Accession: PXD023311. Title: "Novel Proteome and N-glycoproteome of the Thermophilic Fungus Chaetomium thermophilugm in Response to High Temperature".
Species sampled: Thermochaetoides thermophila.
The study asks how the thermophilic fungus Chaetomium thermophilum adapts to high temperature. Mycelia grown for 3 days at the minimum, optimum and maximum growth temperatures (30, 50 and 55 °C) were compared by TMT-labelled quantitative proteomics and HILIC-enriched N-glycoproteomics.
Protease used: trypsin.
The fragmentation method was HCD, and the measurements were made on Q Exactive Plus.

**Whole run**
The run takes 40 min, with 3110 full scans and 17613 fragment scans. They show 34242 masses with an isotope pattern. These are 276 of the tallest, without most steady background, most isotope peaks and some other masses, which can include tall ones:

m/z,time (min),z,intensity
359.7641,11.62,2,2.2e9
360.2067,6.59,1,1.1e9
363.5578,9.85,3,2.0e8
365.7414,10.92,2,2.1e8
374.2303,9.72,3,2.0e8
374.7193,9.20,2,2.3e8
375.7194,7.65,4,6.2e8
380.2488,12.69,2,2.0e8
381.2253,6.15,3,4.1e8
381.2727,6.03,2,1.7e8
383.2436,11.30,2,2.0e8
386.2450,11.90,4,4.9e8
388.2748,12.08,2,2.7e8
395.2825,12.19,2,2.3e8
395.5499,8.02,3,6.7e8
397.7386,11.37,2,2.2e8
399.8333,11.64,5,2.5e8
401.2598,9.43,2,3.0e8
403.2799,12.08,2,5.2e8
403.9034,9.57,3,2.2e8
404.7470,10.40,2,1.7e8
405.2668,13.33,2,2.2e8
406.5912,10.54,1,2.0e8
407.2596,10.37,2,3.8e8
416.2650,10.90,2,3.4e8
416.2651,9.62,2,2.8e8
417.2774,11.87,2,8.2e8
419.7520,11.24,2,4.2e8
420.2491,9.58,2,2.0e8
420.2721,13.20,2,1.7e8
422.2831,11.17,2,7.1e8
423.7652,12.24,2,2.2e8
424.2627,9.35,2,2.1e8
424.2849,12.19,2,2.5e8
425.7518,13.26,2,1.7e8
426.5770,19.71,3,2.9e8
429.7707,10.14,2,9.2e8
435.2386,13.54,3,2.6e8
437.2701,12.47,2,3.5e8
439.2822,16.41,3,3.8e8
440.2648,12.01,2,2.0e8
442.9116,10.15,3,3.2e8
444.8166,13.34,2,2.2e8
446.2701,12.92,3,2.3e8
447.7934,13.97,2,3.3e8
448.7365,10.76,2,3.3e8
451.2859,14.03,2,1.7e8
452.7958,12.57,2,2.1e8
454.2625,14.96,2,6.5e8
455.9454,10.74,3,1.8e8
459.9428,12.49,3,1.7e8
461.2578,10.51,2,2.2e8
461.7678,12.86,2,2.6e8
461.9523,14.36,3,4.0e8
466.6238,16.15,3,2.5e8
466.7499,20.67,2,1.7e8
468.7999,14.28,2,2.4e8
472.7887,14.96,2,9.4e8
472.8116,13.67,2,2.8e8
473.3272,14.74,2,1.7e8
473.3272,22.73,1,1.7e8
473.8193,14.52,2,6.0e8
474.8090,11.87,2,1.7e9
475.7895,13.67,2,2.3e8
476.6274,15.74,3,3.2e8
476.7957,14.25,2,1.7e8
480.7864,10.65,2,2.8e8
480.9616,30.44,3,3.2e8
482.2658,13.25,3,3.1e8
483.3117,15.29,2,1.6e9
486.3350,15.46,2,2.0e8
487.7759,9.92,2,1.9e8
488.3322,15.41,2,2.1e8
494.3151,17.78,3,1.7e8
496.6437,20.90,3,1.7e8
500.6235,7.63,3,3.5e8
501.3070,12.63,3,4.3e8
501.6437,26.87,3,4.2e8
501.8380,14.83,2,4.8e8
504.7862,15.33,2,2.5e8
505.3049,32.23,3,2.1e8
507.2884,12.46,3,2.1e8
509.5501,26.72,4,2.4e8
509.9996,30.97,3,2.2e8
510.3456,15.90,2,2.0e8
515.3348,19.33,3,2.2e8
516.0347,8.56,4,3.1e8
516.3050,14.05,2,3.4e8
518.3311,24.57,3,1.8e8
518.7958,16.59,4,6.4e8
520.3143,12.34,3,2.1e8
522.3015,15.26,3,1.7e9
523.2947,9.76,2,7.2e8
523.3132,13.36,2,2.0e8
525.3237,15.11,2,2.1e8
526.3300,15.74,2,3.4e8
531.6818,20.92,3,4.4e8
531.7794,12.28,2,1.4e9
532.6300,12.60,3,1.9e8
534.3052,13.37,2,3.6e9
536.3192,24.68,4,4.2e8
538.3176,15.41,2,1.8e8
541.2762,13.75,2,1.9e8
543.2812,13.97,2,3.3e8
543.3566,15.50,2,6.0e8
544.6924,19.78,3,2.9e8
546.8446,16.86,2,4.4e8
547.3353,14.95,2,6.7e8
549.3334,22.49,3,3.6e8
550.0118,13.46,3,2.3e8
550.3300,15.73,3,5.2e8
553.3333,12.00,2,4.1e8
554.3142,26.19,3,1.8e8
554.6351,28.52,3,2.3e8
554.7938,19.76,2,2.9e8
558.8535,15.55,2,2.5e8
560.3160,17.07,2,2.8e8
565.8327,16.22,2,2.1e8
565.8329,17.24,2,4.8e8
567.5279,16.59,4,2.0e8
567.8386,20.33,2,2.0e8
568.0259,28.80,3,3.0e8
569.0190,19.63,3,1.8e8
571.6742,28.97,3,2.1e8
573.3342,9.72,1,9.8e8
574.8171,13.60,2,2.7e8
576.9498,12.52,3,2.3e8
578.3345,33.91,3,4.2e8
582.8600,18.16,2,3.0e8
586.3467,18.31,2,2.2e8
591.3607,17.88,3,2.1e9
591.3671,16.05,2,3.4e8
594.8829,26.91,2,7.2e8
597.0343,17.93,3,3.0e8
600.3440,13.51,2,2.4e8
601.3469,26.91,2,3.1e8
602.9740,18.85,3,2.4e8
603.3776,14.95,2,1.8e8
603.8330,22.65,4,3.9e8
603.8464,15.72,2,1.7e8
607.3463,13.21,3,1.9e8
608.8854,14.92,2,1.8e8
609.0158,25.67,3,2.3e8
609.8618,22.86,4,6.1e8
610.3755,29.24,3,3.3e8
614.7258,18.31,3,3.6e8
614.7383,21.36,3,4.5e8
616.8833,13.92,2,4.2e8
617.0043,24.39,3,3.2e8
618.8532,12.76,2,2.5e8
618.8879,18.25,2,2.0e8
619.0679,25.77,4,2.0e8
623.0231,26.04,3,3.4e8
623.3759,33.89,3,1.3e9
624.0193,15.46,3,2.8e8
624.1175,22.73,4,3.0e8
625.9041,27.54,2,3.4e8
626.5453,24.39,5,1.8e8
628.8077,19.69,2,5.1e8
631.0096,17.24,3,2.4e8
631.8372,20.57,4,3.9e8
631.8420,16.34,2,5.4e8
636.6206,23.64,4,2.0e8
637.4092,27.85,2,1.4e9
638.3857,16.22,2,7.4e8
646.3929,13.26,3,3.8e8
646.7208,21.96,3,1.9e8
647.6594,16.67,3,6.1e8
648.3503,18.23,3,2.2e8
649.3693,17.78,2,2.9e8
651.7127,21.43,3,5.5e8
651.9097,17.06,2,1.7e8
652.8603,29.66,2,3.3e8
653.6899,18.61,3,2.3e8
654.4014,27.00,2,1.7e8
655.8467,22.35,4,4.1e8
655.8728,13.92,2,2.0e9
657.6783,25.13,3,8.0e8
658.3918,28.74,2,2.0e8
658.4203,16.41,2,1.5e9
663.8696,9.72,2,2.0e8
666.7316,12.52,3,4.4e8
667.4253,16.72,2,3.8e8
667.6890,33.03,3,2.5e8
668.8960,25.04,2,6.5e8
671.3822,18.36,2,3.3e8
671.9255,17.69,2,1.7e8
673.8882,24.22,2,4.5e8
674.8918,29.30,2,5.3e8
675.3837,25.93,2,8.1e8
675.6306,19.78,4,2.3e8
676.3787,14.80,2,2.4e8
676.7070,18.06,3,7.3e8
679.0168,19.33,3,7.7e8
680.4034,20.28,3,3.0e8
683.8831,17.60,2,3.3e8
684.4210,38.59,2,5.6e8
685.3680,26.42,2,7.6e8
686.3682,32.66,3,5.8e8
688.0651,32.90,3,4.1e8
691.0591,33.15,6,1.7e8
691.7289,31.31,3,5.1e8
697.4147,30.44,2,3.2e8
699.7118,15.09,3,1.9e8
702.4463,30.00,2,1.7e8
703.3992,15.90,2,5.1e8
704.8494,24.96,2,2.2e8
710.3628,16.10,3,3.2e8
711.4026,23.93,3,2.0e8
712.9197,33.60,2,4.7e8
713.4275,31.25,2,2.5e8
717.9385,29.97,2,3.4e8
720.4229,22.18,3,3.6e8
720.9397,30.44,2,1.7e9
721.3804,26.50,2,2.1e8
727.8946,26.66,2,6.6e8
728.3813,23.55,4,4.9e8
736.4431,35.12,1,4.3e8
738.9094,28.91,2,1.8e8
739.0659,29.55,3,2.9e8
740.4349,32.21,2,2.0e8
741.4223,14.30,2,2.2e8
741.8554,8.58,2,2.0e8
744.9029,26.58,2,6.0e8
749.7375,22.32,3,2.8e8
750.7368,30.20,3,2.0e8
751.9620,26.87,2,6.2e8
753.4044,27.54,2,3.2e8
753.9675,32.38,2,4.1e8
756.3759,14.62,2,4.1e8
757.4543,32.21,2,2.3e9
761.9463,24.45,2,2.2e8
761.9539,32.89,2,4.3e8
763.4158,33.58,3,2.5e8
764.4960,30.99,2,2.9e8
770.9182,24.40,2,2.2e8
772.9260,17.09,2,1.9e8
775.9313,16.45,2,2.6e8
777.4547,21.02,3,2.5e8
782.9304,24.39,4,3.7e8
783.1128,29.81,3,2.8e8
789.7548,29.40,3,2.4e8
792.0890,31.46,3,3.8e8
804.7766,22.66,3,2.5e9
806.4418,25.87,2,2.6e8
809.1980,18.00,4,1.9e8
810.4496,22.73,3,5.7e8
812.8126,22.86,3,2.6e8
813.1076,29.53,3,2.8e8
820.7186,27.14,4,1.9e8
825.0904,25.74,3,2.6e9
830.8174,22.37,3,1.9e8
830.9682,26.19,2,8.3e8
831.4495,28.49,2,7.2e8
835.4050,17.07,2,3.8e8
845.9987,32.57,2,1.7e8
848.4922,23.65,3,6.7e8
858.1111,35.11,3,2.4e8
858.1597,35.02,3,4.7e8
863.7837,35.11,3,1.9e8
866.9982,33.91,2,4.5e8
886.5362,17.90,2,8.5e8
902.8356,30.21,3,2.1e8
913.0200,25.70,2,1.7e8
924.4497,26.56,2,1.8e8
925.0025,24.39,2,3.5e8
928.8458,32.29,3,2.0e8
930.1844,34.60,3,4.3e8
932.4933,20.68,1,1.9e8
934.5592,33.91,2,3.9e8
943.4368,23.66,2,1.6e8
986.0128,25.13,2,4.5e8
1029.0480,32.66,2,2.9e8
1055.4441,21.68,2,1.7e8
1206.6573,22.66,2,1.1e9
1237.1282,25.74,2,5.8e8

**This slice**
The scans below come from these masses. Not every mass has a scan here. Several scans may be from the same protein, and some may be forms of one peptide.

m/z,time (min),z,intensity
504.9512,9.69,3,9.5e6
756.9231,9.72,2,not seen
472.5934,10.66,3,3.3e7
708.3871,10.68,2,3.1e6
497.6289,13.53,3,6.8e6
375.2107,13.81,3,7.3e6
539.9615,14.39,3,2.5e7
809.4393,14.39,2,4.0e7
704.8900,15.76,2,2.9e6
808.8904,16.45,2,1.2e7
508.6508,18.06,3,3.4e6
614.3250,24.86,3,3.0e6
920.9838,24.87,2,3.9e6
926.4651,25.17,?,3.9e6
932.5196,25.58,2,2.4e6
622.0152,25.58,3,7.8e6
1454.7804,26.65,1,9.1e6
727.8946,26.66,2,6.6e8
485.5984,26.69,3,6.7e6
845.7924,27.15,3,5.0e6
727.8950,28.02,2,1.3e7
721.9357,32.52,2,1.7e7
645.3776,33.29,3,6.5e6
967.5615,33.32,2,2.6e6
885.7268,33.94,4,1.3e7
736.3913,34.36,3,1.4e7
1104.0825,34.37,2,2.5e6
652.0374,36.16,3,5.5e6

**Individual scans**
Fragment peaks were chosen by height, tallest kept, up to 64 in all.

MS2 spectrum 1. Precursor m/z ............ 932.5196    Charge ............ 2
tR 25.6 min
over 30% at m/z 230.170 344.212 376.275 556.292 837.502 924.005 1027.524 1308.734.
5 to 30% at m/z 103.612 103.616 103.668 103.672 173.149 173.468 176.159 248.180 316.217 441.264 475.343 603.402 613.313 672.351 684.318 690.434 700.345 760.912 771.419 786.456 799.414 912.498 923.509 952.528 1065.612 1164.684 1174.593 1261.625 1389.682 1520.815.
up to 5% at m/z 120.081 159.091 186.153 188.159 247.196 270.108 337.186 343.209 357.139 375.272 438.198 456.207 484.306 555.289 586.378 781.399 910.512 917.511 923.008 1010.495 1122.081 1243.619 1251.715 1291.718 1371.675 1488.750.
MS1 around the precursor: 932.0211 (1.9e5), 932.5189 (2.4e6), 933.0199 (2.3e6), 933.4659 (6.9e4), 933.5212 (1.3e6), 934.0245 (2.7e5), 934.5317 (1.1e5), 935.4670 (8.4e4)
Fragment ions: 376.275 is y1, 475.343 is y2, 603.402 is y3, 690.434 is y4, 837.502 is y5, 952.528 is y6, 1065.612 is y7, 1164.684 is y8, 1251.715 is y9, 1308.734 is y10, 1520.815 is y12, 760.912 is y12++, 344.212 is b1, 441.264 is b2, 556.292 is b3, 613.313 is b4, 700.345 is b5, 799.414 is b6, 912.498 is b7, 1027.524 is b8, 1174.593 is b9, 1261.625 is b10, 1389.682 is b11, 1488.750 is b12, 586.378 is y3-NH3, 1291.718 is y10-NH3, 781.399 is b6-H2O, 1010.495 is b8-NH3, 1243.619 is b10-H2O, 1371.675 is b11-H2O, 316.217 is a1, 672.351 is a5, 771.419 is a6, 923.509 is precursor-H2O++, 924.005 is precursor-NH3++, 270.108 is int. PDG, 357.139 is int. PDGS, 456.207 is int. PDGSV, 120.081 is immonium F, 230.170 is tag ion
Plausible peptides:
#1 (+229.16)-NPDGSVLDFSQVK(+229.16) [highly likely, 90%]

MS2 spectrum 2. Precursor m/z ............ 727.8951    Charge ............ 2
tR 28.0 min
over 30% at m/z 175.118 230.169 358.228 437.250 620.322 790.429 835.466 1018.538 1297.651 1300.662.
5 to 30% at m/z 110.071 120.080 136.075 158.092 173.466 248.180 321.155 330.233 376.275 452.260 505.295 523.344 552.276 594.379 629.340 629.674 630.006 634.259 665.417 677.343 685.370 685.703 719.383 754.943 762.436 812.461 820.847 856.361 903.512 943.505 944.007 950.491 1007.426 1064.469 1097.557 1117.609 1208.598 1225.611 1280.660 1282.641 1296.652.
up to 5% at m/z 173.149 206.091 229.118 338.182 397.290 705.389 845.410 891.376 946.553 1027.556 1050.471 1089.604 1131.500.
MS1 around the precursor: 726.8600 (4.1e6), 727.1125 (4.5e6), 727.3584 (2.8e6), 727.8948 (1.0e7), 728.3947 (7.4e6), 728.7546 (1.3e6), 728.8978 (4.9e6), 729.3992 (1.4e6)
Fragment ions: 175.118 is y1, 338.182 is y2, 437.250 is y3, 552.276 is y4, 835.466 is y7, 950.491 is y8, 1097.557 is y9, 358.228 is b1, 505.295 is b2, 620.322 is b3, 677.343 is b4, 790.429 is b5, 903.512 is b6, 1018.538 is b7, 1117.609 is b8, 1280.660 is b9, 158.092 is y1-NH3, 321.155 is y2-NH3, 330.233 is a1, 762.436 is a5, 1089.604 is a8, 719.383 is precursor-NH3++, 229.118 is int. ID, 120.080 is immonium F, 136.075 is immonium Y, 230.169 is tag ion
Plausible peptides:
#1 (+229.16)-QFN(+0.98)GLIDVYR [almost certain, 99%]

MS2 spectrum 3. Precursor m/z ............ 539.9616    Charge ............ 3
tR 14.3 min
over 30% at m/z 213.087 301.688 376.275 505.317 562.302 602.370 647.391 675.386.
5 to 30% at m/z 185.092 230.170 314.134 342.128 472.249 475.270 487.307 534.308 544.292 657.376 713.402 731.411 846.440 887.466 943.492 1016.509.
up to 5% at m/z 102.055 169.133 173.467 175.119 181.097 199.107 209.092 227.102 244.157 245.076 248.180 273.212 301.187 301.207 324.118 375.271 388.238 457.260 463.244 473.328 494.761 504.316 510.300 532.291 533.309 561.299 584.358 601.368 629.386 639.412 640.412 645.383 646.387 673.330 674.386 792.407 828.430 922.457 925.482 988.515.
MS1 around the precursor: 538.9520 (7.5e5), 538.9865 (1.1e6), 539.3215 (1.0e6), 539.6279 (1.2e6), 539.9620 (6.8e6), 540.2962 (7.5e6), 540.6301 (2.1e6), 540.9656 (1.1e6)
Fragment ions: 376.275 is y1, 505.317 is y2, 602.370 is y3, 301.688 is y3++, 731.411 is y4, 846.440 is y5, 943.492 is y6, 472.249 is y6++, 301.207 is b1, 388.238 is b2, 475.270 is b3, 562.302 is b4, 675.386 is b5, 887.466 is b7, 1016.509 is b8, 487.307 is y2-H2O, 244.157 is y2-H2O++, 584.358 is y3-H2O, 713.402 is y4-H2O, 828.430 is y5-H2O, 925.482 is y6-H2O, 463.244 is y6-H2O++, 457.260 is b3-H2O, 544.292 is b4-H2O, 657.376 is b5-H2O, 273.212 is a1, 534.308 is a4, 647.391 is a5, 988.515 is a8, 185.092 is int. PD-CO, 199.107 is int. EP-CO, 209.092 is int. EP-H2O, 213.087 is int. PD, 227.102 is int. EP, 245.076 is int. DE, 324.118 is int. PDE-H2O, 342.128 is int. PDE, 102.055 is immonium E, 230.170 is tag ion
Plausible peptides:
#1 (+229.16)-ASSSIPDEPEK(+229.16) [almost certain, 99%]

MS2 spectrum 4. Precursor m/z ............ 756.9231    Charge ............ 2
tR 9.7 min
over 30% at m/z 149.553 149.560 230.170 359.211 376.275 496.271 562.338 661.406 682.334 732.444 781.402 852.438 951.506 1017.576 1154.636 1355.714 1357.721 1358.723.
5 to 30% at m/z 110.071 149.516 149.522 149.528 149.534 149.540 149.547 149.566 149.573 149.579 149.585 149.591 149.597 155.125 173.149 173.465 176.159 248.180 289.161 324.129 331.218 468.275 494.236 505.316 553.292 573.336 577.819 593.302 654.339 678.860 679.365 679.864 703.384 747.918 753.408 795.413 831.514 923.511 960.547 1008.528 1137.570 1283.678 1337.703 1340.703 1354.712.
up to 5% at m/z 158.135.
Fragment ions: 376.275 is y1, 505.316 is y2, 562.338 is y3, 661.406 is y4, 732.444 is y5, 831.514 is y6, 960.547 is y7, 1017.576 is y8, 1154.636 is y9, 577.819 is y9++, 359.211 is b1, 496.271 is b2, 553.292 is b3, 682.334 is b4, 781.402 is b5, 852.438 is b6, 951.506 is b7, 1008.528 is b8, 1137.570 is b9, 331.218 is a1, 468.275 is a2, 654.339 is a4, 753.408 is a5, 923.511 is a7, 747.918 is precursor-H2O++, 324.129 is int. HGE, 110.071 is immonium H, 230.170 is tag ion
Plausible peptides:
#1 (+229.16)-EHGEVAVGEK(+229.16) [almost certain, 99%]

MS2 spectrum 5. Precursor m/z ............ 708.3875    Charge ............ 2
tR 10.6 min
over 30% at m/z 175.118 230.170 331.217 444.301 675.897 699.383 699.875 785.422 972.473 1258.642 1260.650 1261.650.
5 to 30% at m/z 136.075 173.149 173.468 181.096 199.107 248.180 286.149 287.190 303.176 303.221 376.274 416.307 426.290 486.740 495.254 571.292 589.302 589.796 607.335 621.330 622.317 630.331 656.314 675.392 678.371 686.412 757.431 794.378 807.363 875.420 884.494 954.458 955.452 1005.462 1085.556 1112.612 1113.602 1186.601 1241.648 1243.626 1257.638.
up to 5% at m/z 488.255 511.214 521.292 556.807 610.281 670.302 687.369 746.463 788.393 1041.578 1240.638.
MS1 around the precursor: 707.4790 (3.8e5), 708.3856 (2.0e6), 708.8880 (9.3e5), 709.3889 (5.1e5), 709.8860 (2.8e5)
Fragment ions: 175.118 is y1, 303.176 is y2, 875.420 is y8, 972.473 is y9, 486.740 is y9++, 1085.556 is y10, 331.217 is b1, 444.301 is b2, 1113.602 is b9, 1241.648 is b10, 286.149 is y2-NH3, 954.458 is y9-H2O, 955.452 is y9-NH3, 426.290 is b2-H2O, 303.221 is a1, 416.307 is a2, 699.383 is precursor-H2O++, 699.875 is precursor-NH3++, 230.170 is tag ion
Plausible peptides:
#1 (+229.16)-TLPPGTTSEQR [almost certain, 99%]

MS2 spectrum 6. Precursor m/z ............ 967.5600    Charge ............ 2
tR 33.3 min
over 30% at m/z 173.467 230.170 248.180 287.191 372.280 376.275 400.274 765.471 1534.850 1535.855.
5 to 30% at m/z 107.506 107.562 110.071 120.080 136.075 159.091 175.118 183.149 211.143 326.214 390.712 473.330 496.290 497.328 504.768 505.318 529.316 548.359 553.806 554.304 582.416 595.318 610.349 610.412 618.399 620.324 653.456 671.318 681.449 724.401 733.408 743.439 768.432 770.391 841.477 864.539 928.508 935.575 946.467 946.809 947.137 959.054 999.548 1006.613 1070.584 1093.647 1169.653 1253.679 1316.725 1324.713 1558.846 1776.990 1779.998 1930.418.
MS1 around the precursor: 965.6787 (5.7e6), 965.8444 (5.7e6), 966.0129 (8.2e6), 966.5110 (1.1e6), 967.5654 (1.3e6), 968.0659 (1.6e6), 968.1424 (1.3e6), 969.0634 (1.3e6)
Fragment ions: 376.275 is y1, 505.318 is y2, 618.399 is y3, 765.471 is y4, 864.539 is y5, 935.575 is y6, 1006.613 is y7, 1093.647 is y8, 1253.679 is y9, 1324.713 is y10, 1534.850 is y12, 287.191 is b1, 400.274 is b2, 497.328 is b3, 610.412 is b4, 681.449 is b5, 841.477 is b6, 928.508 is b7, 999.548 is b8, 1070.584 is b9, 1169.653 is b10, 1316.725 is b11, 1558.846 is b13, 372.280 is a2, 582.416 is a4, 653.456 is a5, 959.054 is precursor-NH3++, 183.149 is int. LP-CO, 211.143 is int. LP, 120.080 is immonium F, 230.170 is tag ion, 1535.855 is y12 isotope
Plausible peptides:
#1 (+229.16)-GLPIAC(+57.02)SAAVFLEK(+229.16) [almost certain, 99%]

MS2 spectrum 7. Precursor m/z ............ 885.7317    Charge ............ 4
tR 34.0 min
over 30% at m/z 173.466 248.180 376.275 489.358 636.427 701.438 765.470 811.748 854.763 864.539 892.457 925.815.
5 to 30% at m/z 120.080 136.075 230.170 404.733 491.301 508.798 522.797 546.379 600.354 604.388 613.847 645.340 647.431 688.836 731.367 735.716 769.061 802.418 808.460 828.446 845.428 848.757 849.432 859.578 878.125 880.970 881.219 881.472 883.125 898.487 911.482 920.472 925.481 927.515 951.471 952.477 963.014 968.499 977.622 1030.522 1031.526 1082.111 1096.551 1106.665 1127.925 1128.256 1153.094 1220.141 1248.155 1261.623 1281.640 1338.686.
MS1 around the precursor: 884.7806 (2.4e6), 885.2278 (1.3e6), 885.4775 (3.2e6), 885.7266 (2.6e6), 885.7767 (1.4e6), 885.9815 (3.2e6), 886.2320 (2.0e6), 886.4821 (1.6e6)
Fragment ions: 376.275 is y1, 489.358 is y2, 636.427 is y3, 765.470 is y4, 864.539 is y5, 977.622 is y6, 1106.665 is y7, 1082.111 is y14++, 1248.155 is y17++, 878.125 is y18+++, 120.080 is immonium F, 230.170 is tag ion
Plausible peptides:
#1 (+229.16)-ARFSDVHGC(+57.02)DEAK(+229.16)EELQELVEFLK(+229.16) with an M+3 precursor [highly likely, 90%]

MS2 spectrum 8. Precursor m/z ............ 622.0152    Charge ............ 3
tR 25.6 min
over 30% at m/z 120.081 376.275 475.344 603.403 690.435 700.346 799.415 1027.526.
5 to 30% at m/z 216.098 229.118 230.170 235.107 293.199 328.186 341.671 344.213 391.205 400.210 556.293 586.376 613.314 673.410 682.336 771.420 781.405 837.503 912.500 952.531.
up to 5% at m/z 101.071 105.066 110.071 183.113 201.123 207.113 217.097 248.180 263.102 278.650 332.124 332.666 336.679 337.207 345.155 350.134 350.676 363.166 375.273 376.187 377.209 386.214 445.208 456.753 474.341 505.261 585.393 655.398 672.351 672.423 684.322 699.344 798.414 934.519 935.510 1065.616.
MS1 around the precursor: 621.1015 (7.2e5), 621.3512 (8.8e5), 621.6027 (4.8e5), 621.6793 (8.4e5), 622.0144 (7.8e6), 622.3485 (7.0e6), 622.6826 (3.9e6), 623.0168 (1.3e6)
The same neutral mass as scan 1, at another charge and at about the same time. Recurring here: that scan's b8, y1, y2, y3, y4, y5, y6 and y7.
Fragment ions: 376.275 is y1, 475.344 is y2, 603.403 is y3, 690.435 is y4, 837.503 is y5, 952.531 is y6, 1065.616 is y7, 344.213 is b1, 556.293 is b3, 613.314 is b4, 700.346 is b5, 799.415 is b6, 912.500 is b7, 1027.526 is b8, 585.393 is y3-H2O, 586.376 is y3-NH3, 672.423 is y4-H2O, 673.410 is y4-NH3, 337.207 is y4-NH3++, 934.519 is y6-H2O, 935.510 is y6-NH3, 682.336 is b5-H2O, 781.405 is b6-H2O, 672.351 is a5, 771.420 is a6, 201.123 is int. LD-CO, 207.113 is int. FS-CO, 216.098 is int. SQ, 217.097 is int. FS-H2O, 229.118 is int. LD, 235.107 is int. FS, 263.102 is int. DF, 328.186 is int. VLD, 332.124 is int. DFS-H2O, 345.155 is int. FSQ-H2O, 350.134 is int. DFS, 363.166 is int. FSQ, 376.187 is int. LDF, 101.071 is immonium Q, 120.081 is immonium F, 230.170 is tag ion
Plausible peptides:
#1 (+229.16)-NPDGSVLDFSQVK(+229.16) [highly likely, 90%]

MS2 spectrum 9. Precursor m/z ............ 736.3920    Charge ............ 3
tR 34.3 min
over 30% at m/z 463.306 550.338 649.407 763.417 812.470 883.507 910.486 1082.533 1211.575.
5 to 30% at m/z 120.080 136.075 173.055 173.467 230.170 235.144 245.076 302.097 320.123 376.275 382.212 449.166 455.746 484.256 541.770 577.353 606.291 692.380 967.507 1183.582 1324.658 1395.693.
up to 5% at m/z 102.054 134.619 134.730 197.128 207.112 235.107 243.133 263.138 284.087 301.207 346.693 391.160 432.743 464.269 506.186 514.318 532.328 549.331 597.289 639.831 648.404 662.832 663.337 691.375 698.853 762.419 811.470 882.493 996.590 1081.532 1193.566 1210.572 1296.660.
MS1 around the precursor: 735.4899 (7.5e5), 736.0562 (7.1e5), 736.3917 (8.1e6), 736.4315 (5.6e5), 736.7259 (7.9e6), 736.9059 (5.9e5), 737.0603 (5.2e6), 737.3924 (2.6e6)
Fragment ions: 376.275 is y1, 463.306 is y2, 550.338 is y3, 649.407 is y4, 812.470 is y5, 883.507 is y6, 996.590 is y7, 301.207 is b1, 464.269 is b2, 577.353 is b3, 692.380 is b4, 763.417 is b5, 910.486 is b6, 967.507 is b7, 1082.533 is b8, 1211.575 is b9, 1324.658 is b10, 1395.693 is b11, 532.328 is y3-H2O, 1193.566 is b9-H2O, 882.493 is a6, 1183.582 is a9, 1296.660 is a10, 173.055 is int. GD, 207.112 is int. AY-CO, 235.107 is int. AY, 235.144 is int. YV-CO, 243.133 is int. EI, 245.076 is int. DE, 263.138 is int. YV, 284.087 is int. GDE-H2O, 302.097 is int. GDE, 320.123 is int. FGD, 391.160 is int. DAFG, 449.166 is int. FGDE, 102.054 is immonium E, 120.080 is immonium F, 136.075 is immonium Y, 230.170 is tag ion
Plausible peptides:
#1 (+229.16)-AYLDAFGDEIAYVSSK(+229.16) [almost certain, 99%]

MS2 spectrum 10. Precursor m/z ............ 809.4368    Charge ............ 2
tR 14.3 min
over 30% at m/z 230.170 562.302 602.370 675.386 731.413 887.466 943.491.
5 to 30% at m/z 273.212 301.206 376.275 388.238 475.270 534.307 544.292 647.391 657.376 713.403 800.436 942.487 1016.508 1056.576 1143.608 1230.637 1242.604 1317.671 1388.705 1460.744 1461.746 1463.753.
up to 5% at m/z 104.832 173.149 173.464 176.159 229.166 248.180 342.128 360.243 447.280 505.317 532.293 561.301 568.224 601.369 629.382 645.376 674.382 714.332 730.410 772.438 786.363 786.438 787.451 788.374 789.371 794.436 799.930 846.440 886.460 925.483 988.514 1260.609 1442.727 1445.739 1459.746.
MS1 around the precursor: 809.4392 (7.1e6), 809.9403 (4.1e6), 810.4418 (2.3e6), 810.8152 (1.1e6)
The same neutral mass as scan 3, in a different charge state and at about the same time. The peaks in common include that scan's b7, b8, y1, y2, y3, y4, y5 and y6.
Fragment ions: 376.275 is y1, 505.317 is y2, 602.370 is y3, 731.413 is y4, 846.440 is y5, 943.491 is y6, 1056.576 is y7, 1143.608 is y8, 1230.637 is y9, 1317.671 is y10, 301.206 is b1, 388.238 is b2, 475.270 is b3, 562.302 is b4, 675.386 is b5, 772.438 is b6, 887.466 is b7, 1016.508 is b8, 1242.604 is b10, 713.403 is y4-H2O, 925.483 is y6-H2O, 544.292 is b4-H2O, 657.376 is b5-H2O, 273.212 is a1, 360.243 is a2, 447.280 is a3, 534.307 is a4, 647.391 is a5, 988.514 is a8, 800.436 is precursor-H2O++, 342.128 is int. PDE, 568.224 is int. PDEPE, 230.170 is tag ion
Plausible peptides:
#1 (+229.16)-ASSSIPDEPEK(+229.16) [almost certain, 99%]

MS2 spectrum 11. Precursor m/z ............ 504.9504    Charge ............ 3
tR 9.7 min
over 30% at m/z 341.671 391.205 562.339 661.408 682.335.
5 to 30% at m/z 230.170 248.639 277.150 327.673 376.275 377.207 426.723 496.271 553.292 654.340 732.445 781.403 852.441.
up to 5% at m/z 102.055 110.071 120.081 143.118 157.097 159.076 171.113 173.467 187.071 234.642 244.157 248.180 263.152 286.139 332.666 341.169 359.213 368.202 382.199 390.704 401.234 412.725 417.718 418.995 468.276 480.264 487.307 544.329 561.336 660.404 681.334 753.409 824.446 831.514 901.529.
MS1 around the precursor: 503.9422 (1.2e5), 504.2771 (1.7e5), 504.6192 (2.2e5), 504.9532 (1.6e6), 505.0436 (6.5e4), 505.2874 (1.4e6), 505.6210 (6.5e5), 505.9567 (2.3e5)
Same neutral mass as scan 4, in a different charge state and at about the same time. Recurring here: that scan's b4, b5, b6, y1, y3, y4, y5 and y6.
Fragment ions: 376.275 is y1, 562.339 is y3, 661.408 is y4, 732.445 is y5, 831.514 is y6, 359.213 is b1, 496.271 is b2, 248.639 is b2++, 553.292 is b3, 277.150 is b3++, 682.335 is b4, 341.671 is b4++, 781.403 is b5, 391.205 is b5++, 852.441 is b6, 426.723 is b6++, 487.307 is y2-H2O, 244.157 is y2-H2O++, 544.329 is y3-H2O, 332.666 is b4-H2O++, 382.199 is b5-H2O++, 417.718 is b6-H2O++, 468.276 is a2, 654.340 is a4, 753.409 is a5, 824.446 is a6, 143.118 is int. VA-CO, 157.097 is int. VG, 159.076 is int. GE-CO, 171.113 is int. VA, 187.071 is int. GE, 286.139 is int. GEV, 102.055 is immonium E, 110.071 is immonium H, 230.170 is tag ion
Plausible peptides:
#1 (+229.16)-EHGEVAVGEK(+229.16) [almost certain, 99%]

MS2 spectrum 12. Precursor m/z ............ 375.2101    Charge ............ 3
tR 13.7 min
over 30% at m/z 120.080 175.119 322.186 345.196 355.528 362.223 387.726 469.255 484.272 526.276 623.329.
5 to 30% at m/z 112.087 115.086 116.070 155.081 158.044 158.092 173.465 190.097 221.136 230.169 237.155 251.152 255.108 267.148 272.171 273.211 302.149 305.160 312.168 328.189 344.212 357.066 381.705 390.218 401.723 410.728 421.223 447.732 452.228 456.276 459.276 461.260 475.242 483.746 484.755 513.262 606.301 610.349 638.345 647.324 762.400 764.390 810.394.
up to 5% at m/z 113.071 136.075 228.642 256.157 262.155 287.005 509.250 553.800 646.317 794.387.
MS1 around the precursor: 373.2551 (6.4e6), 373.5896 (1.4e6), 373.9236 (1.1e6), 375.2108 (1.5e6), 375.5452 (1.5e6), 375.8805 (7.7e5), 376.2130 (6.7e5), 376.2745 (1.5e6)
Fragment ions: 175.119 is y1, 322.186 is y2, 469.255 is y3, 526.276 is y4, 623.329 is y5, 312.168 is y5++, 390.218 is y6++, 345.196 is b1, 251.152 is b2++, 328.189 is b4++, 401.723 is b5++, 158.092 is y1-NH3, 305.160 is y2-NH3, 452.228 is y3-NH3, 509.250 is y4-NH3, 606.301 is y5-NH3, 762.400 is y6-NH3, 381.705 is y6-NH3++, 484.272 is b2-NH3, 638.345 is b4-NH3, 155.081 is int. PG, 302.149 is int. PGF, 112.087 is immonium R-NH3, 120.080 is immonium F, 230.169 is tag ion
Plausible peptides:
#1 (+229.16)-DRPGFFR [almost certain, 99%]

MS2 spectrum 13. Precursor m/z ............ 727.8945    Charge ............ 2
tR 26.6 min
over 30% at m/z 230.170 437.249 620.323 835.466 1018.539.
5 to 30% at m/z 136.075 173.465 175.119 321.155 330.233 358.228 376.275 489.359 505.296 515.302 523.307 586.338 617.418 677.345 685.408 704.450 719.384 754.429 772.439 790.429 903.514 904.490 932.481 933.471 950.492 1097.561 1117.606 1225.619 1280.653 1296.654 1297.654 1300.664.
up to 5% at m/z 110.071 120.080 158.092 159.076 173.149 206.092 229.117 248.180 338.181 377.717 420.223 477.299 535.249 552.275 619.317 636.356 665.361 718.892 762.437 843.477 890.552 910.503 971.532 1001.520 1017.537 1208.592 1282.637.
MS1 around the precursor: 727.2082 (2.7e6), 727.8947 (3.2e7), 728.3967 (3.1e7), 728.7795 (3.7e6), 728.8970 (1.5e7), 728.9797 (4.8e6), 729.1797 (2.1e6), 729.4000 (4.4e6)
Same precursor as scan 2. The peaks in common include scan 2's b8, y1, y2, y3, y4, y7, y8 and y9.
Fragment ions: 175.119 is y1, 338.181 is y2, 437.249 is y3, 552.275 is y4, 665.361 is y5, 835.466 is y7, 950.492 is y8, 1097.561 is y9, 358.228 is b1, 505.296 is b2, 620.323 is b3, 677.345 is b4, 790.429 is b5, 903.514 is b6, 1018.539 is b7, 1117.606 is b8, 158.092 is y1-NH3, 321.155 is y2-NH3, 420.223 is y3-NH3, 535.249 is y4-NH3, 932.481 is y8-H2O, 933.471 is y8-NH3, 1001.520 is b7-NH3, 330.233 is a1, 477.299 is a2, 762.437 is a5, 718.892 is precursor-H2O++, 719.384 is precursor-NH3++, 229.117 is int. ID, 120.080 is immonium F, 136.075 is immonium Y, 230.170 is tag ion
Plausible peptides:
#1 (+229.16)-QFN(+0.98)GLIDVYR [almost certain, 99%]

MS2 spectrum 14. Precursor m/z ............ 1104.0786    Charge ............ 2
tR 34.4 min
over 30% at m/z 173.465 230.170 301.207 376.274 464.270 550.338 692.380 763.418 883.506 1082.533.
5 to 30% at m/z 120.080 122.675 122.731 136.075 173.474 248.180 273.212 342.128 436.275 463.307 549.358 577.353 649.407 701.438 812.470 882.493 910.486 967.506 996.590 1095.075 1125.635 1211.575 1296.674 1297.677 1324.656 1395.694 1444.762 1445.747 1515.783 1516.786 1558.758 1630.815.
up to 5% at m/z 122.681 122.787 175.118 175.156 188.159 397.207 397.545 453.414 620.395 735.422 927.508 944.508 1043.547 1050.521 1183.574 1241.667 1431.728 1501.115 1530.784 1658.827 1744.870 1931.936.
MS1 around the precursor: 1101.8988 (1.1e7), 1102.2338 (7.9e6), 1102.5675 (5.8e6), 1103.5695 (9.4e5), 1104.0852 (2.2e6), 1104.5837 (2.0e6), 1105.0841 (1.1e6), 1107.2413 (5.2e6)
Same neutral mass as scan 9, at another charge and at about the same time. Recurring here: scan 9's b11, y1, y2, y3, y4, y5, y6 and y7.
Fragment ions: 376.274 is y1, 463.307 is y2, 550.338 is y3, 649.407 is y4, 812.470 is y5, 883.506 is y6, 996.590 is y7, 1125.635 is y8, 1297.677 is y10, 1515.783 is y12, 1630.815 is y13, 301.207 is b1, 464.270 is b2, 577.353 is b3, 692.380 is b4, 763.418 is b5, 910.486 is b6, 967.506 is b7, 1082.533 is b8, 1211.575 is b9, 1324.656 is b10, 1395.694 is b11, 1558.758 is b12, 1744.870 is b14, 273.212 is a1, 436.275 is a2, 549.358 is a3, 735.422 is a5, 882.493 is a6, 1183.574 is a9, 1095.075 is precursor-H2O++, 120.080 is immonium F, 136.075 is immonium Y, 230.170 is tag ion, 1516.786 is y12 isotope
Plausible peptides:
#1 (+229.16)-AYLDAFGDEIAYVSSK(+229.16) [almost certain, 99%]

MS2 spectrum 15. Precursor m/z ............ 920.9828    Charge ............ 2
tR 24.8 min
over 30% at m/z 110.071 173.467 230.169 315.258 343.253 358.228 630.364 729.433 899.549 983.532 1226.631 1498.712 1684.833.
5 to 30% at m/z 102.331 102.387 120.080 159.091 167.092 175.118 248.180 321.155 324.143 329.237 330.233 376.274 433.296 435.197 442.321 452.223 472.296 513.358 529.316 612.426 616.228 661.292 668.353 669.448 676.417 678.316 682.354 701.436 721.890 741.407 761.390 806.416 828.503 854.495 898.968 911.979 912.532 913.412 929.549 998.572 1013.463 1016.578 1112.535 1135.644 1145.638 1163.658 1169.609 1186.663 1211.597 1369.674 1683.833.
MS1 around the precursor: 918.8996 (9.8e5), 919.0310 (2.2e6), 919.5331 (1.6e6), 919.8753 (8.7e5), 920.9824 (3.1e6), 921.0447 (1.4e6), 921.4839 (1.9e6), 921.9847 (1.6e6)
Fragment ions: 175.118 is y1, 452.223 is y3, 678.316 is y5, 1013.463 is y8, 1112.535 is y9, 1211.597 is y10, 1369.674 is y12, 1498.712 is y13, 343.253 is b1, 472.296 is b2, 529.316 is b3, 630.364 is b4, 729.433 is b5, 828.503 is b6, 929.549 is b7, 1016.578 is b8, 1163.658 is b9, 321.155 is y2-NH3, 435.197 is y3-NH3, 661.292 is y5-NH3, 998.572 is b8-H2O, 1145.638 is b9-H2O, 315.258 is a1, 701.436 is a5, 1135.644 is a9, 911.979 is precursor-H2O++, 120.080 is immonium F, 230.169 is tag ion
Plausible peptides:
#1 (+229.16)-IEGTVVTSFPENYR [almost certain, 99%]

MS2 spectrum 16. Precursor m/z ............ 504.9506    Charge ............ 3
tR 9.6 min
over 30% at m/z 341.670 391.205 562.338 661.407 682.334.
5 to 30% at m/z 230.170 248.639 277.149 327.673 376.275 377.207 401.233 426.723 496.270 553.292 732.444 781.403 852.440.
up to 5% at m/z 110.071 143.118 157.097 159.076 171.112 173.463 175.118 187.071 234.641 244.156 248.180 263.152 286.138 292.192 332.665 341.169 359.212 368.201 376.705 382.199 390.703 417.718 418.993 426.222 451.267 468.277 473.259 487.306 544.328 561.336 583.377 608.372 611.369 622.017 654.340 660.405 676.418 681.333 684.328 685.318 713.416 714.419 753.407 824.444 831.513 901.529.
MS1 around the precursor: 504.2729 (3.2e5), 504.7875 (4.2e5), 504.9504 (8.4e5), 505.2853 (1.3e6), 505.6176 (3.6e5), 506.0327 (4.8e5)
Same precursor as scan 11 and at about the same time. The peaks in common include that scan's b5++, b6, b6++, y1, y3, y4, y5 and y6.
Fragment ions: 376.275 is y1, 562.338 is y3, 661.407 is y4, 732.444 is y5, 831.513 is y6, 359.212 is b1, 496.270 is b2, 248.639 is b2++, 553.292 is b3, 277.149 is b3++, 682.334 is b4, 341.670 is b4++, 781.403 is b5, 391.205 is b5++, 852.440 is b6, 426.723 is b6++, 487.306 is y2-H2O, 244.156 is y2-H2O++, 544.328 is y3-H2O, 332.665 is b4-H2O++, 382.199 is b5-H2O++, 417.718 is b6-H2O++, 468.277 is a2, 654.340 is a4, 753.407 is a5, 824.444 is a6, 143.118 is int. VA-CO, 157.097 is int. VG, 159.076 is int. GE-CO, 171.112 is int. VA, 187.071 is int. GE, 286.138 is int. GEV, 110.071 is immonium H, 230.170 is tag ion
Plausible peptides:
#1 (+229.16)-EHGEVAVGEK(+229.16) [almost certain, 99%]

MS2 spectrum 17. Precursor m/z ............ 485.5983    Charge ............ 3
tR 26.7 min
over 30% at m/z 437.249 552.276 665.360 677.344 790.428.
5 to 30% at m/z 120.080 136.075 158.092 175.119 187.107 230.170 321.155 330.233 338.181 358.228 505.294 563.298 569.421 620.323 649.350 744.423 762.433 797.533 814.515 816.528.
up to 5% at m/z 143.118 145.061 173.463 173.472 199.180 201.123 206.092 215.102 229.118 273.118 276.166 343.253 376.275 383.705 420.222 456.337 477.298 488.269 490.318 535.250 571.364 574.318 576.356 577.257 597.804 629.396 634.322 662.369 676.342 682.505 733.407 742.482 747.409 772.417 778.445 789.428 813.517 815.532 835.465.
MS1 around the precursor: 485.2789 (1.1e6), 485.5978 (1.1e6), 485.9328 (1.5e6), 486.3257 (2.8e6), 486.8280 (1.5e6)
The same neutral mass as scan 13, at another charge and at about the same time. The peaks in common include scan 13's b4, b5, y1, y2, y3, y4, y5 and y7.
Fragment ions: 175.119 is y1, 338.181 is y2, 437.249 is y3, 552.276 is y4, 665.360 is y5, 778.445 is y6, 835.465 is y7, 358.228 is b1, 505.294 is b2, 620.323 is b3, 677.344 is b4, 790.428 is b5, 158.092 is y1-NH3, 321.155 is y2-NH3, 420.222 is y3-NH3, 535.250 is y4-NH3, 488.269 is b2-NH3, 772.417 is b5-H2O, 330.233 is a1, 477.298 is a2, 649.350 is a4, 762.433 is a5, 187.107 is int. DV-CO, 201.123 is int. ID-CO, 215.102 is int. DV, 229.118 is int. ID, 120.080 is immonium F, 136.075 is immonium Y, 230.170 is tag ion
Plausible peptides:
#1 (+229.16)-QFN(+0.98)GLIDVYR [almost certain, 99%]

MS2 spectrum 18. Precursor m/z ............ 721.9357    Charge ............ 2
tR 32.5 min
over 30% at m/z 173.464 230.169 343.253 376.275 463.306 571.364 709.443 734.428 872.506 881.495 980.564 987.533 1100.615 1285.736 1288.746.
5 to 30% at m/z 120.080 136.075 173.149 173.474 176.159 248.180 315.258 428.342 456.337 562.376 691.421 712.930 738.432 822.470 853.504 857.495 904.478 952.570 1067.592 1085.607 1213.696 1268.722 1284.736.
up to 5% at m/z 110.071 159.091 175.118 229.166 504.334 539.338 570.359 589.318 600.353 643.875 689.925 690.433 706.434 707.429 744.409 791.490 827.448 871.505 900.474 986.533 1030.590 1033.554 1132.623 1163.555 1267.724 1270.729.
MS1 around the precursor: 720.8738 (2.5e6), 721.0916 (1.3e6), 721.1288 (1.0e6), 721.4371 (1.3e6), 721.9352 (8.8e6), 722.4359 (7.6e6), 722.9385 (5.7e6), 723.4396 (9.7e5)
Fragment ions: 376.275 is y1, 463.306 is y2, 562.376 is y3, 709.443 is y4, 872.506 is y5, 987.533 is y6, 1100.615 is y7, 343.253 is b1, 456.337 is b2, 571.364 is b3, 734.428 is b4, 881.495 is b5, 980.564 is b6, 1067.592 is b7, 315.258 is a1, 428.342 is a2, 706.434 is a4, 853.504 is a5, 952.570 is a6, 712.930 is precursor-H2O++, 120.080 is immonium F, 136.075 is immonium Y, 230.169 is tag ion
Plausible peptides:
#1 (+229.16)-LIDYFVSK(+229.16) [almost certain, 99%]

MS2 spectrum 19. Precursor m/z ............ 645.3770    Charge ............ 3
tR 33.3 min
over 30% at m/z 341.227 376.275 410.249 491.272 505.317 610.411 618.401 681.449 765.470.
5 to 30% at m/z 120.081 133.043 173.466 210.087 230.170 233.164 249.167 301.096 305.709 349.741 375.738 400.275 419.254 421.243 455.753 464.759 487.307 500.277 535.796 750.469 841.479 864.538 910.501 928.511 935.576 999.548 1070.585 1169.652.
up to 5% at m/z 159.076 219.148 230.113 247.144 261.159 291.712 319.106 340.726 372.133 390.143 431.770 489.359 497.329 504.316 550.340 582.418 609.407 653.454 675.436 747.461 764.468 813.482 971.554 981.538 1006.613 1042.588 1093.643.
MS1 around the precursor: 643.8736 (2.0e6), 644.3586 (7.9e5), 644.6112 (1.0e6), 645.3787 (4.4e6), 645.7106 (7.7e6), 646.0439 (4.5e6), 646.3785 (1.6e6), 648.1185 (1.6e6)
Same neutral mass as scan 6, in a different charge state and at about the same time. Recurring here: scan 6's y1, y2, y3, y4, y5, y6, y7 and y8.
Fragment ions: 376.275 is y1, 505.317 is y2, 618.401 is y3, 765.470 is y4, 864.538 is y5, 935.576 is y6, 1006.613 is y7, 1093.643 is y8, 400.275 is b2, 497.329 is b3, 610.411 is b4, 681.449 is b5, 841.479 is b6, 928.511 is b7, 999.548 is b8, 1070.585 is b9, 1169.652 is b10, 487.307 is y2-H2O, 747.461 is y4-H2O, 910.501 is b7-H2O, 981.538 is b8-H2O, 582.418 is a4, 653.454 is a5, 813.482 is a6, 971.554 is a8, 1042.588 is a9, 159.076 is int. SA, 219.148 is int. VF-CO, 230.113 is int. SAA, 233.164 is int. FL-CO, 247.144 is int. VF, 261.159 is int. FL, 301.096 is int. AC(+57.02)S-H2O, 319.106 is int. AC(+57.02)S, 390.143 is int. AC(+57.02)SA, 120.081 is immonium F, 133.043 is immonium C(cam), 230.170 is tag ion
Plausible peptides:
#1 (+229.16)-GLPIAC(+57.02)SAAVFLEK(+229.16) [almost certain, 99%]

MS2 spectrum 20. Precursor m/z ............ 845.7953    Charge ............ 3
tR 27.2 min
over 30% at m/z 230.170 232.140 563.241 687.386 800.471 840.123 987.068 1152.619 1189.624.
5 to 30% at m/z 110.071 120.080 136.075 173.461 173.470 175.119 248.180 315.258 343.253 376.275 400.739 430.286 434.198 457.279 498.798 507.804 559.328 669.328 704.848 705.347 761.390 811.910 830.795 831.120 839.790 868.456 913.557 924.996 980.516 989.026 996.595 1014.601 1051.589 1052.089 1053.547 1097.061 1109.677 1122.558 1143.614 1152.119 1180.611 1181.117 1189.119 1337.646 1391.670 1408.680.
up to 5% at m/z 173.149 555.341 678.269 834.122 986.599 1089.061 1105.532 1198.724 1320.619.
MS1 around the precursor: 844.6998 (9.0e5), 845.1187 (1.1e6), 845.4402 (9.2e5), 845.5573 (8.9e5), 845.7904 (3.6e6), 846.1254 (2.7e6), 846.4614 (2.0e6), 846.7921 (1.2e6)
Fragment ions: 175.119 is y1, 232.140 is y2, 434.198 is y4, 563.241 is y5, 678.269 is y6, 1122.558 is y8, 1337.646 is y10, 669.328 is y10++, 1408.680 is y11, 704.848 is y11++, 761.390 is y12++, 811.910 is y13++, 868.456 is y14++, 924.996 is y15++, 989.026 is y16++, 1053.547 is y17++, 1097.061 is y18++, 343.253 is b1, 430.286 is b2, 559.328 is b3, 687.386 is b4, 800.471 is b5, 913.557 is b6, 1014.601 is b7, 1198.724 is b9, 987.068 is b14++, 1051.589 is b15++, 1152.619 is b17++, 1105.532 is y8-NH3, 1320.619 is y10-NH3, 1391.670 is y11-NH3, 980.516 is y16-NH3++, 996.595 is b7-H2O, 1109.677 is b8-H2O, 1143.614 is b17-H2O++, 315.258 is a1, 839.790 is precursor-H2O+++, 840.123 is precursor-NH3+++, 230.170 is tag ion, 705.347 is y11++ isotope, 1052.089 is b15++ isotope
Plausible peptides:
#1 (+229.16)-ISEQILTIASQSK(+229.16)DESDGR [almost certain, 99%]

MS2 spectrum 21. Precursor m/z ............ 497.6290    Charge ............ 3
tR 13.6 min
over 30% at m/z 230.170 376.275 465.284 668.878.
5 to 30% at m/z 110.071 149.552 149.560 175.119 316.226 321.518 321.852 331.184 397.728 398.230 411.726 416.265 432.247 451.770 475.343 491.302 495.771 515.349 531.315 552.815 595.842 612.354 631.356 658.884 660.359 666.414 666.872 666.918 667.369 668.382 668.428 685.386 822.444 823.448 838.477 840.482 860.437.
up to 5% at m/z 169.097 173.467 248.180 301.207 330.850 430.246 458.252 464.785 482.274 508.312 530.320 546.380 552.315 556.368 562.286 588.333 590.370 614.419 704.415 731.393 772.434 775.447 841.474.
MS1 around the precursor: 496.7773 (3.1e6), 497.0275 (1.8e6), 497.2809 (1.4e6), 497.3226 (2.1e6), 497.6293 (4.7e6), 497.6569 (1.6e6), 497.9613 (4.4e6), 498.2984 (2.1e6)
Fragment ions: 175.119 is y1, 316.226 is y3++, 416.265 is y5++, 530.320 is y7++, 595.842 is y8++, 301.207 is b1, 432.247 is b2, 531.315 is b3, 660.359 is b4, 731.393 is b5, 860.437 is b6, 658.884 is b8++, 515.349 is y2-NH3, 614.419 is y3-NH3, 230.170 is tag ion
Plausible peptides:
#1 (+229.16)-AMVEAEVK(+229.16)R [almost certain, 99%]

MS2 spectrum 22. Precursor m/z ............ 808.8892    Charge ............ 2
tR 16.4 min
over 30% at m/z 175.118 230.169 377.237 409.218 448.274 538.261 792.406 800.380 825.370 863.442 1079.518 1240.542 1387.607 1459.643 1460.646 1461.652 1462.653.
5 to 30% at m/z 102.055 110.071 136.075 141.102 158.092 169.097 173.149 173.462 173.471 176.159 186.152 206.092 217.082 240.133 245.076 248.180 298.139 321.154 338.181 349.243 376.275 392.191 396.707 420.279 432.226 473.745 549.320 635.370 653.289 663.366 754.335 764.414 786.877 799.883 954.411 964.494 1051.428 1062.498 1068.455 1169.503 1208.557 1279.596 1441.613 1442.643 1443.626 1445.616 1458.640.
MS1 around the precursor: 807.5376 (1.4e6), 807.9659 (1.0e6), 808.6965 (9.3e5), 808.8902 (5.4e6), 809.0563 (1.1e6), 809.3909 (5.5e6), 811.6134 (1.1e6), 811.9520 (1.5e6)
Fragment ions: 175.118 is y1, 338.181 is y2, 409.218 is y3, 538.261 is y4, 653.289 is y5, 754.335 is y6, 825.370 is y7, 954.411 is y8, 1068.455 is y9, 1169.503 is y10, 1240.542 is y11, 377.237 is b1, 448.274 is b2, 549.320 is b3, 663.366 is b4, 792.406 is b5, 863.442 is b6, 964.494 is b7, 1079.518 is b8, 1208.557 is b9, 1279.596 is b10, 158.092 is y1-NH3, 321.154 is y2-NH3, 392.191 is y3-NH3, 1051.428 is y9-NH3, 1062.498 is b8-NH3, 349.243 is a1, 420.279 is a2, 635.370 is a4, 764.414 is a5, 799.883 is precursor-H2O++, 800.380 is precursor-NH3++, 217.082 is int. TD, 245.076 is int. DE, 102.055 is immonium E, 136.075 is immonium Y, 230.169 is tag ion
Plausible peptides:
#1 (+229.16)-FATNEATDEAYR [almost certain, 99%]

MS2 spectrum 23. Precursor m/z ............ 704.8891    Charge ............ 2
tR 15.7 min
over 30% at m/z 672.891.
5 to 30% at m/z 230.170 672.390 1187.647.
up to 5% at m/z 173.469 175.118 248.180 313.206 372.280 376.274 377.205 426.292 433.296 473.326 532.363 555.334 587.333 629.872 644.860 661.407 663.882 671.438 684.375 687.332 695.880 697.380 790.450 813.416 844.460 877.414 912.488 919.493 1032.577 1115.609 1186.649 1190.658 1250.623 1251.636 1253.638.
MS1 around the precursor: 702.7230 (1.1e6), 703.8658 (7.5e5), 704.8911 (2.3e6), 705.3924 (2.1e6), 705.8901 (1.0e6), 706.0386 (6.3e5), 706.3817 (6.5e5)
Fragment ions: 376.274 is y1, 433.296 is y2, 532.363 is y3, 661.407 is y4, 790.450 is y5, 919.493 is y6, 1032.577 is y7, 377.205 is b1, 877.414 is b5, 426.292 is b2-CH4SO, 555.334 is b3-CH4SO, 684.375 is b4-CH4SO, 813.416 is b5-CH4SO, 912.488 is b6-CH4SO, 672.891 is precursor-CH4SO++, 695.880 is precursor-H2O++, 230.170 is tag ion
Plausible peptides:
#1 (+229.16)-M(+15.99)IEEEVGK(+229.16) [highly likely, 90%]

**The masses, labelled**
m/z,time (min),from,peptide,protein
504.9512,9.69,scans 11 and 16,(+229.16)-EHGEVAVGEK(+229.16),Ribosomal RNA-processing protein 43 (G0S1P1)
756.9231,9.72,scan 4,(+229.16)-EHGEVAVGEK(+229.16),Ribosomal RNA-processing protein 43 (G0S1P1)
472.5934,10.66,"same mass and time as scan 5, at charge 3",(+229.16)-TLPPGTTSEQR,MIF4G domain-containing protein (G0SFP0)
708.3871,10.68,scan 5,(+229.16)-TLPPGTTSEQR,MIF4G domain-containing protein (G0SFP0)
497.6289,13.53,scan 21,(+229.16)-AMVEAEVK(+229.16)R,AAA+ ATPase domain-containing protein (G0RZ38)
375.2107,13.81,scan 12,(+229.16)-DRPGFFR,Uncharacterized protein (G0S1Z9)
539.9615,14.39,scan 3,(+229.16)-ASSSIPDEPEK(+229.16),MIF4G domain-containing protein (G0SFP0)
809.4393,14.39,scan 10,(+229.16)-ASSSIPDEPEK(+229.16),MIF4G domain-containing protein (G0SFP0)
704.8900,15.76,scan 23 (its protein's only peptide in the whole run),(+229.16)-M(+15.99)IEEEVGK(+229.16),Threonylcarbamoyl-AMP synthase (G0SCG4) (rests on one peptide)
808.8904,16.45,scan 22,(+229.16)-FATNEATDEAYR,AAA+ ATPase domain-containing protein (G0RZ38)
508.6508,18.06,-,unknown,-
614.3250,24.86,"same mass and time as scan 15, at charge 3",(+229.16)-IEGTVVTSFPENYR,Uncharacterized protein (G0S1Z9)
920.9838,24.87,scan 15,(+229.16)-IEGTVVTSFPENYR,Uncharacterized protein (G0S1Z9)
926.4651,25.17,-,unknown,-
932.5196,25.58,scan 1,(+229.16)-NPDGSVLDFSQVK(+229.16),MIF4G domain-containing protein (G0SFP0)
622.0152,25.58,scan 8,(+229.16)-NPDGSVLDFSQVK(+229.16),MIF4G domain-containing protein (G0SFP0)
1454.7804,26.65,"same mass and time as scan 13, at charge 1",(+229.16)-QFN(+0.98)GLIDVYR,ADP/ATP translocase (G0S1Y8)
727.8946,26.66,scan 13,(+229.16)-QFN(+0.98)GLIDVYR,ADP/ATP translocase (G0S1Y8)
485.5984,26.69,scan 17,(+229.16)-QFN(+0.98)GLIDVYR,ADP/ATP translocase (G0S1Y8)
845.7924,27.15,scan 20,(+229.16)-ISEQILTIASQSK(+229.16)DESDGR,MIF4G domain-containing protein (G0SFP0)
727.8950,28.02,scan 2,(+229.16)-QFN(+0.98)GLIDVYR,ADP/ATP translocase (G0S1Y8)
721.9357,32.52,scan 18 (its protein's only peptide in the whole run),(+229.16)-LIDYFVSK(+229.16),Transcription factor BYE1 (G0SEK8) (rests on one peptide)
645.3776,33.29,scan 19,(+229.16)-GLPIAC(+57.02)SAAVFLEK(+229.16),Ribosomal RNA-processing protein 43 (G0S1P1)
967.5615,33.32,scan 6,(+229.16)-GLPIAC(+57.02)SAAVFLEK(+229.16),Ribosomal RNA-processing protein 43 (G0S1P1)
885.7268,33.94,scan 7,(+229.16)-ARFSDVHGC(+57.02)DEAK(+229.16)EELQELVEFLK(+229.16) with an M+3 precursor,AAA+ ATPase domain-containing protein (G0RZ38)
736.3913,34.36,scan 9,(+229.16)-AYLDAFGDEIAYVSSK(+229.16),Uncharacterized protein (G0S1Z9)
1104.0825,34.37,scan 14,(+229.16)-AYLDAFGDEIAYVSSK(+229.16),Uncharacterized protein (G0S1Z9)
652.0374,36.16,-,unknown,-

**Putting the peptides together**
- Scans 1, 3, 5, 8, 10 and 20: 4 peptides of MIF4G domain-containing protein (CTHT_0071550, G0SFP0, Chaetomium thermophilum). These scans cover residues 572-584, 916-926, 1070-1080 and 1211-1229 of its 1608 residues.
- Scans 4, 6, 11, 16 and 19: 2 peptides of Ribosomal RNA-processing protein 43 (CTHT_0014300, G0S1P1, Chaetomium thermophilum). These scans cover residues 265-288 of its 357 residues.
- Scans 7, 21 and 22: 3 peptides of AAA+ ATPase domain-containing protein (CTHT_0001590, G0RZ38, Chaetomium thermophilum). These scans cover residues 219-230, 355-378 and 735-743 of its 865 residues.
- Scans 9, 12, 14 and 15: 3 peptides of Uncharacterized protein (CTHT_0015440, G0S1Z9, Chaetomium thermophilum). These scans cover residues 15-21, 647-660 and 716-731 of its 1003 residues.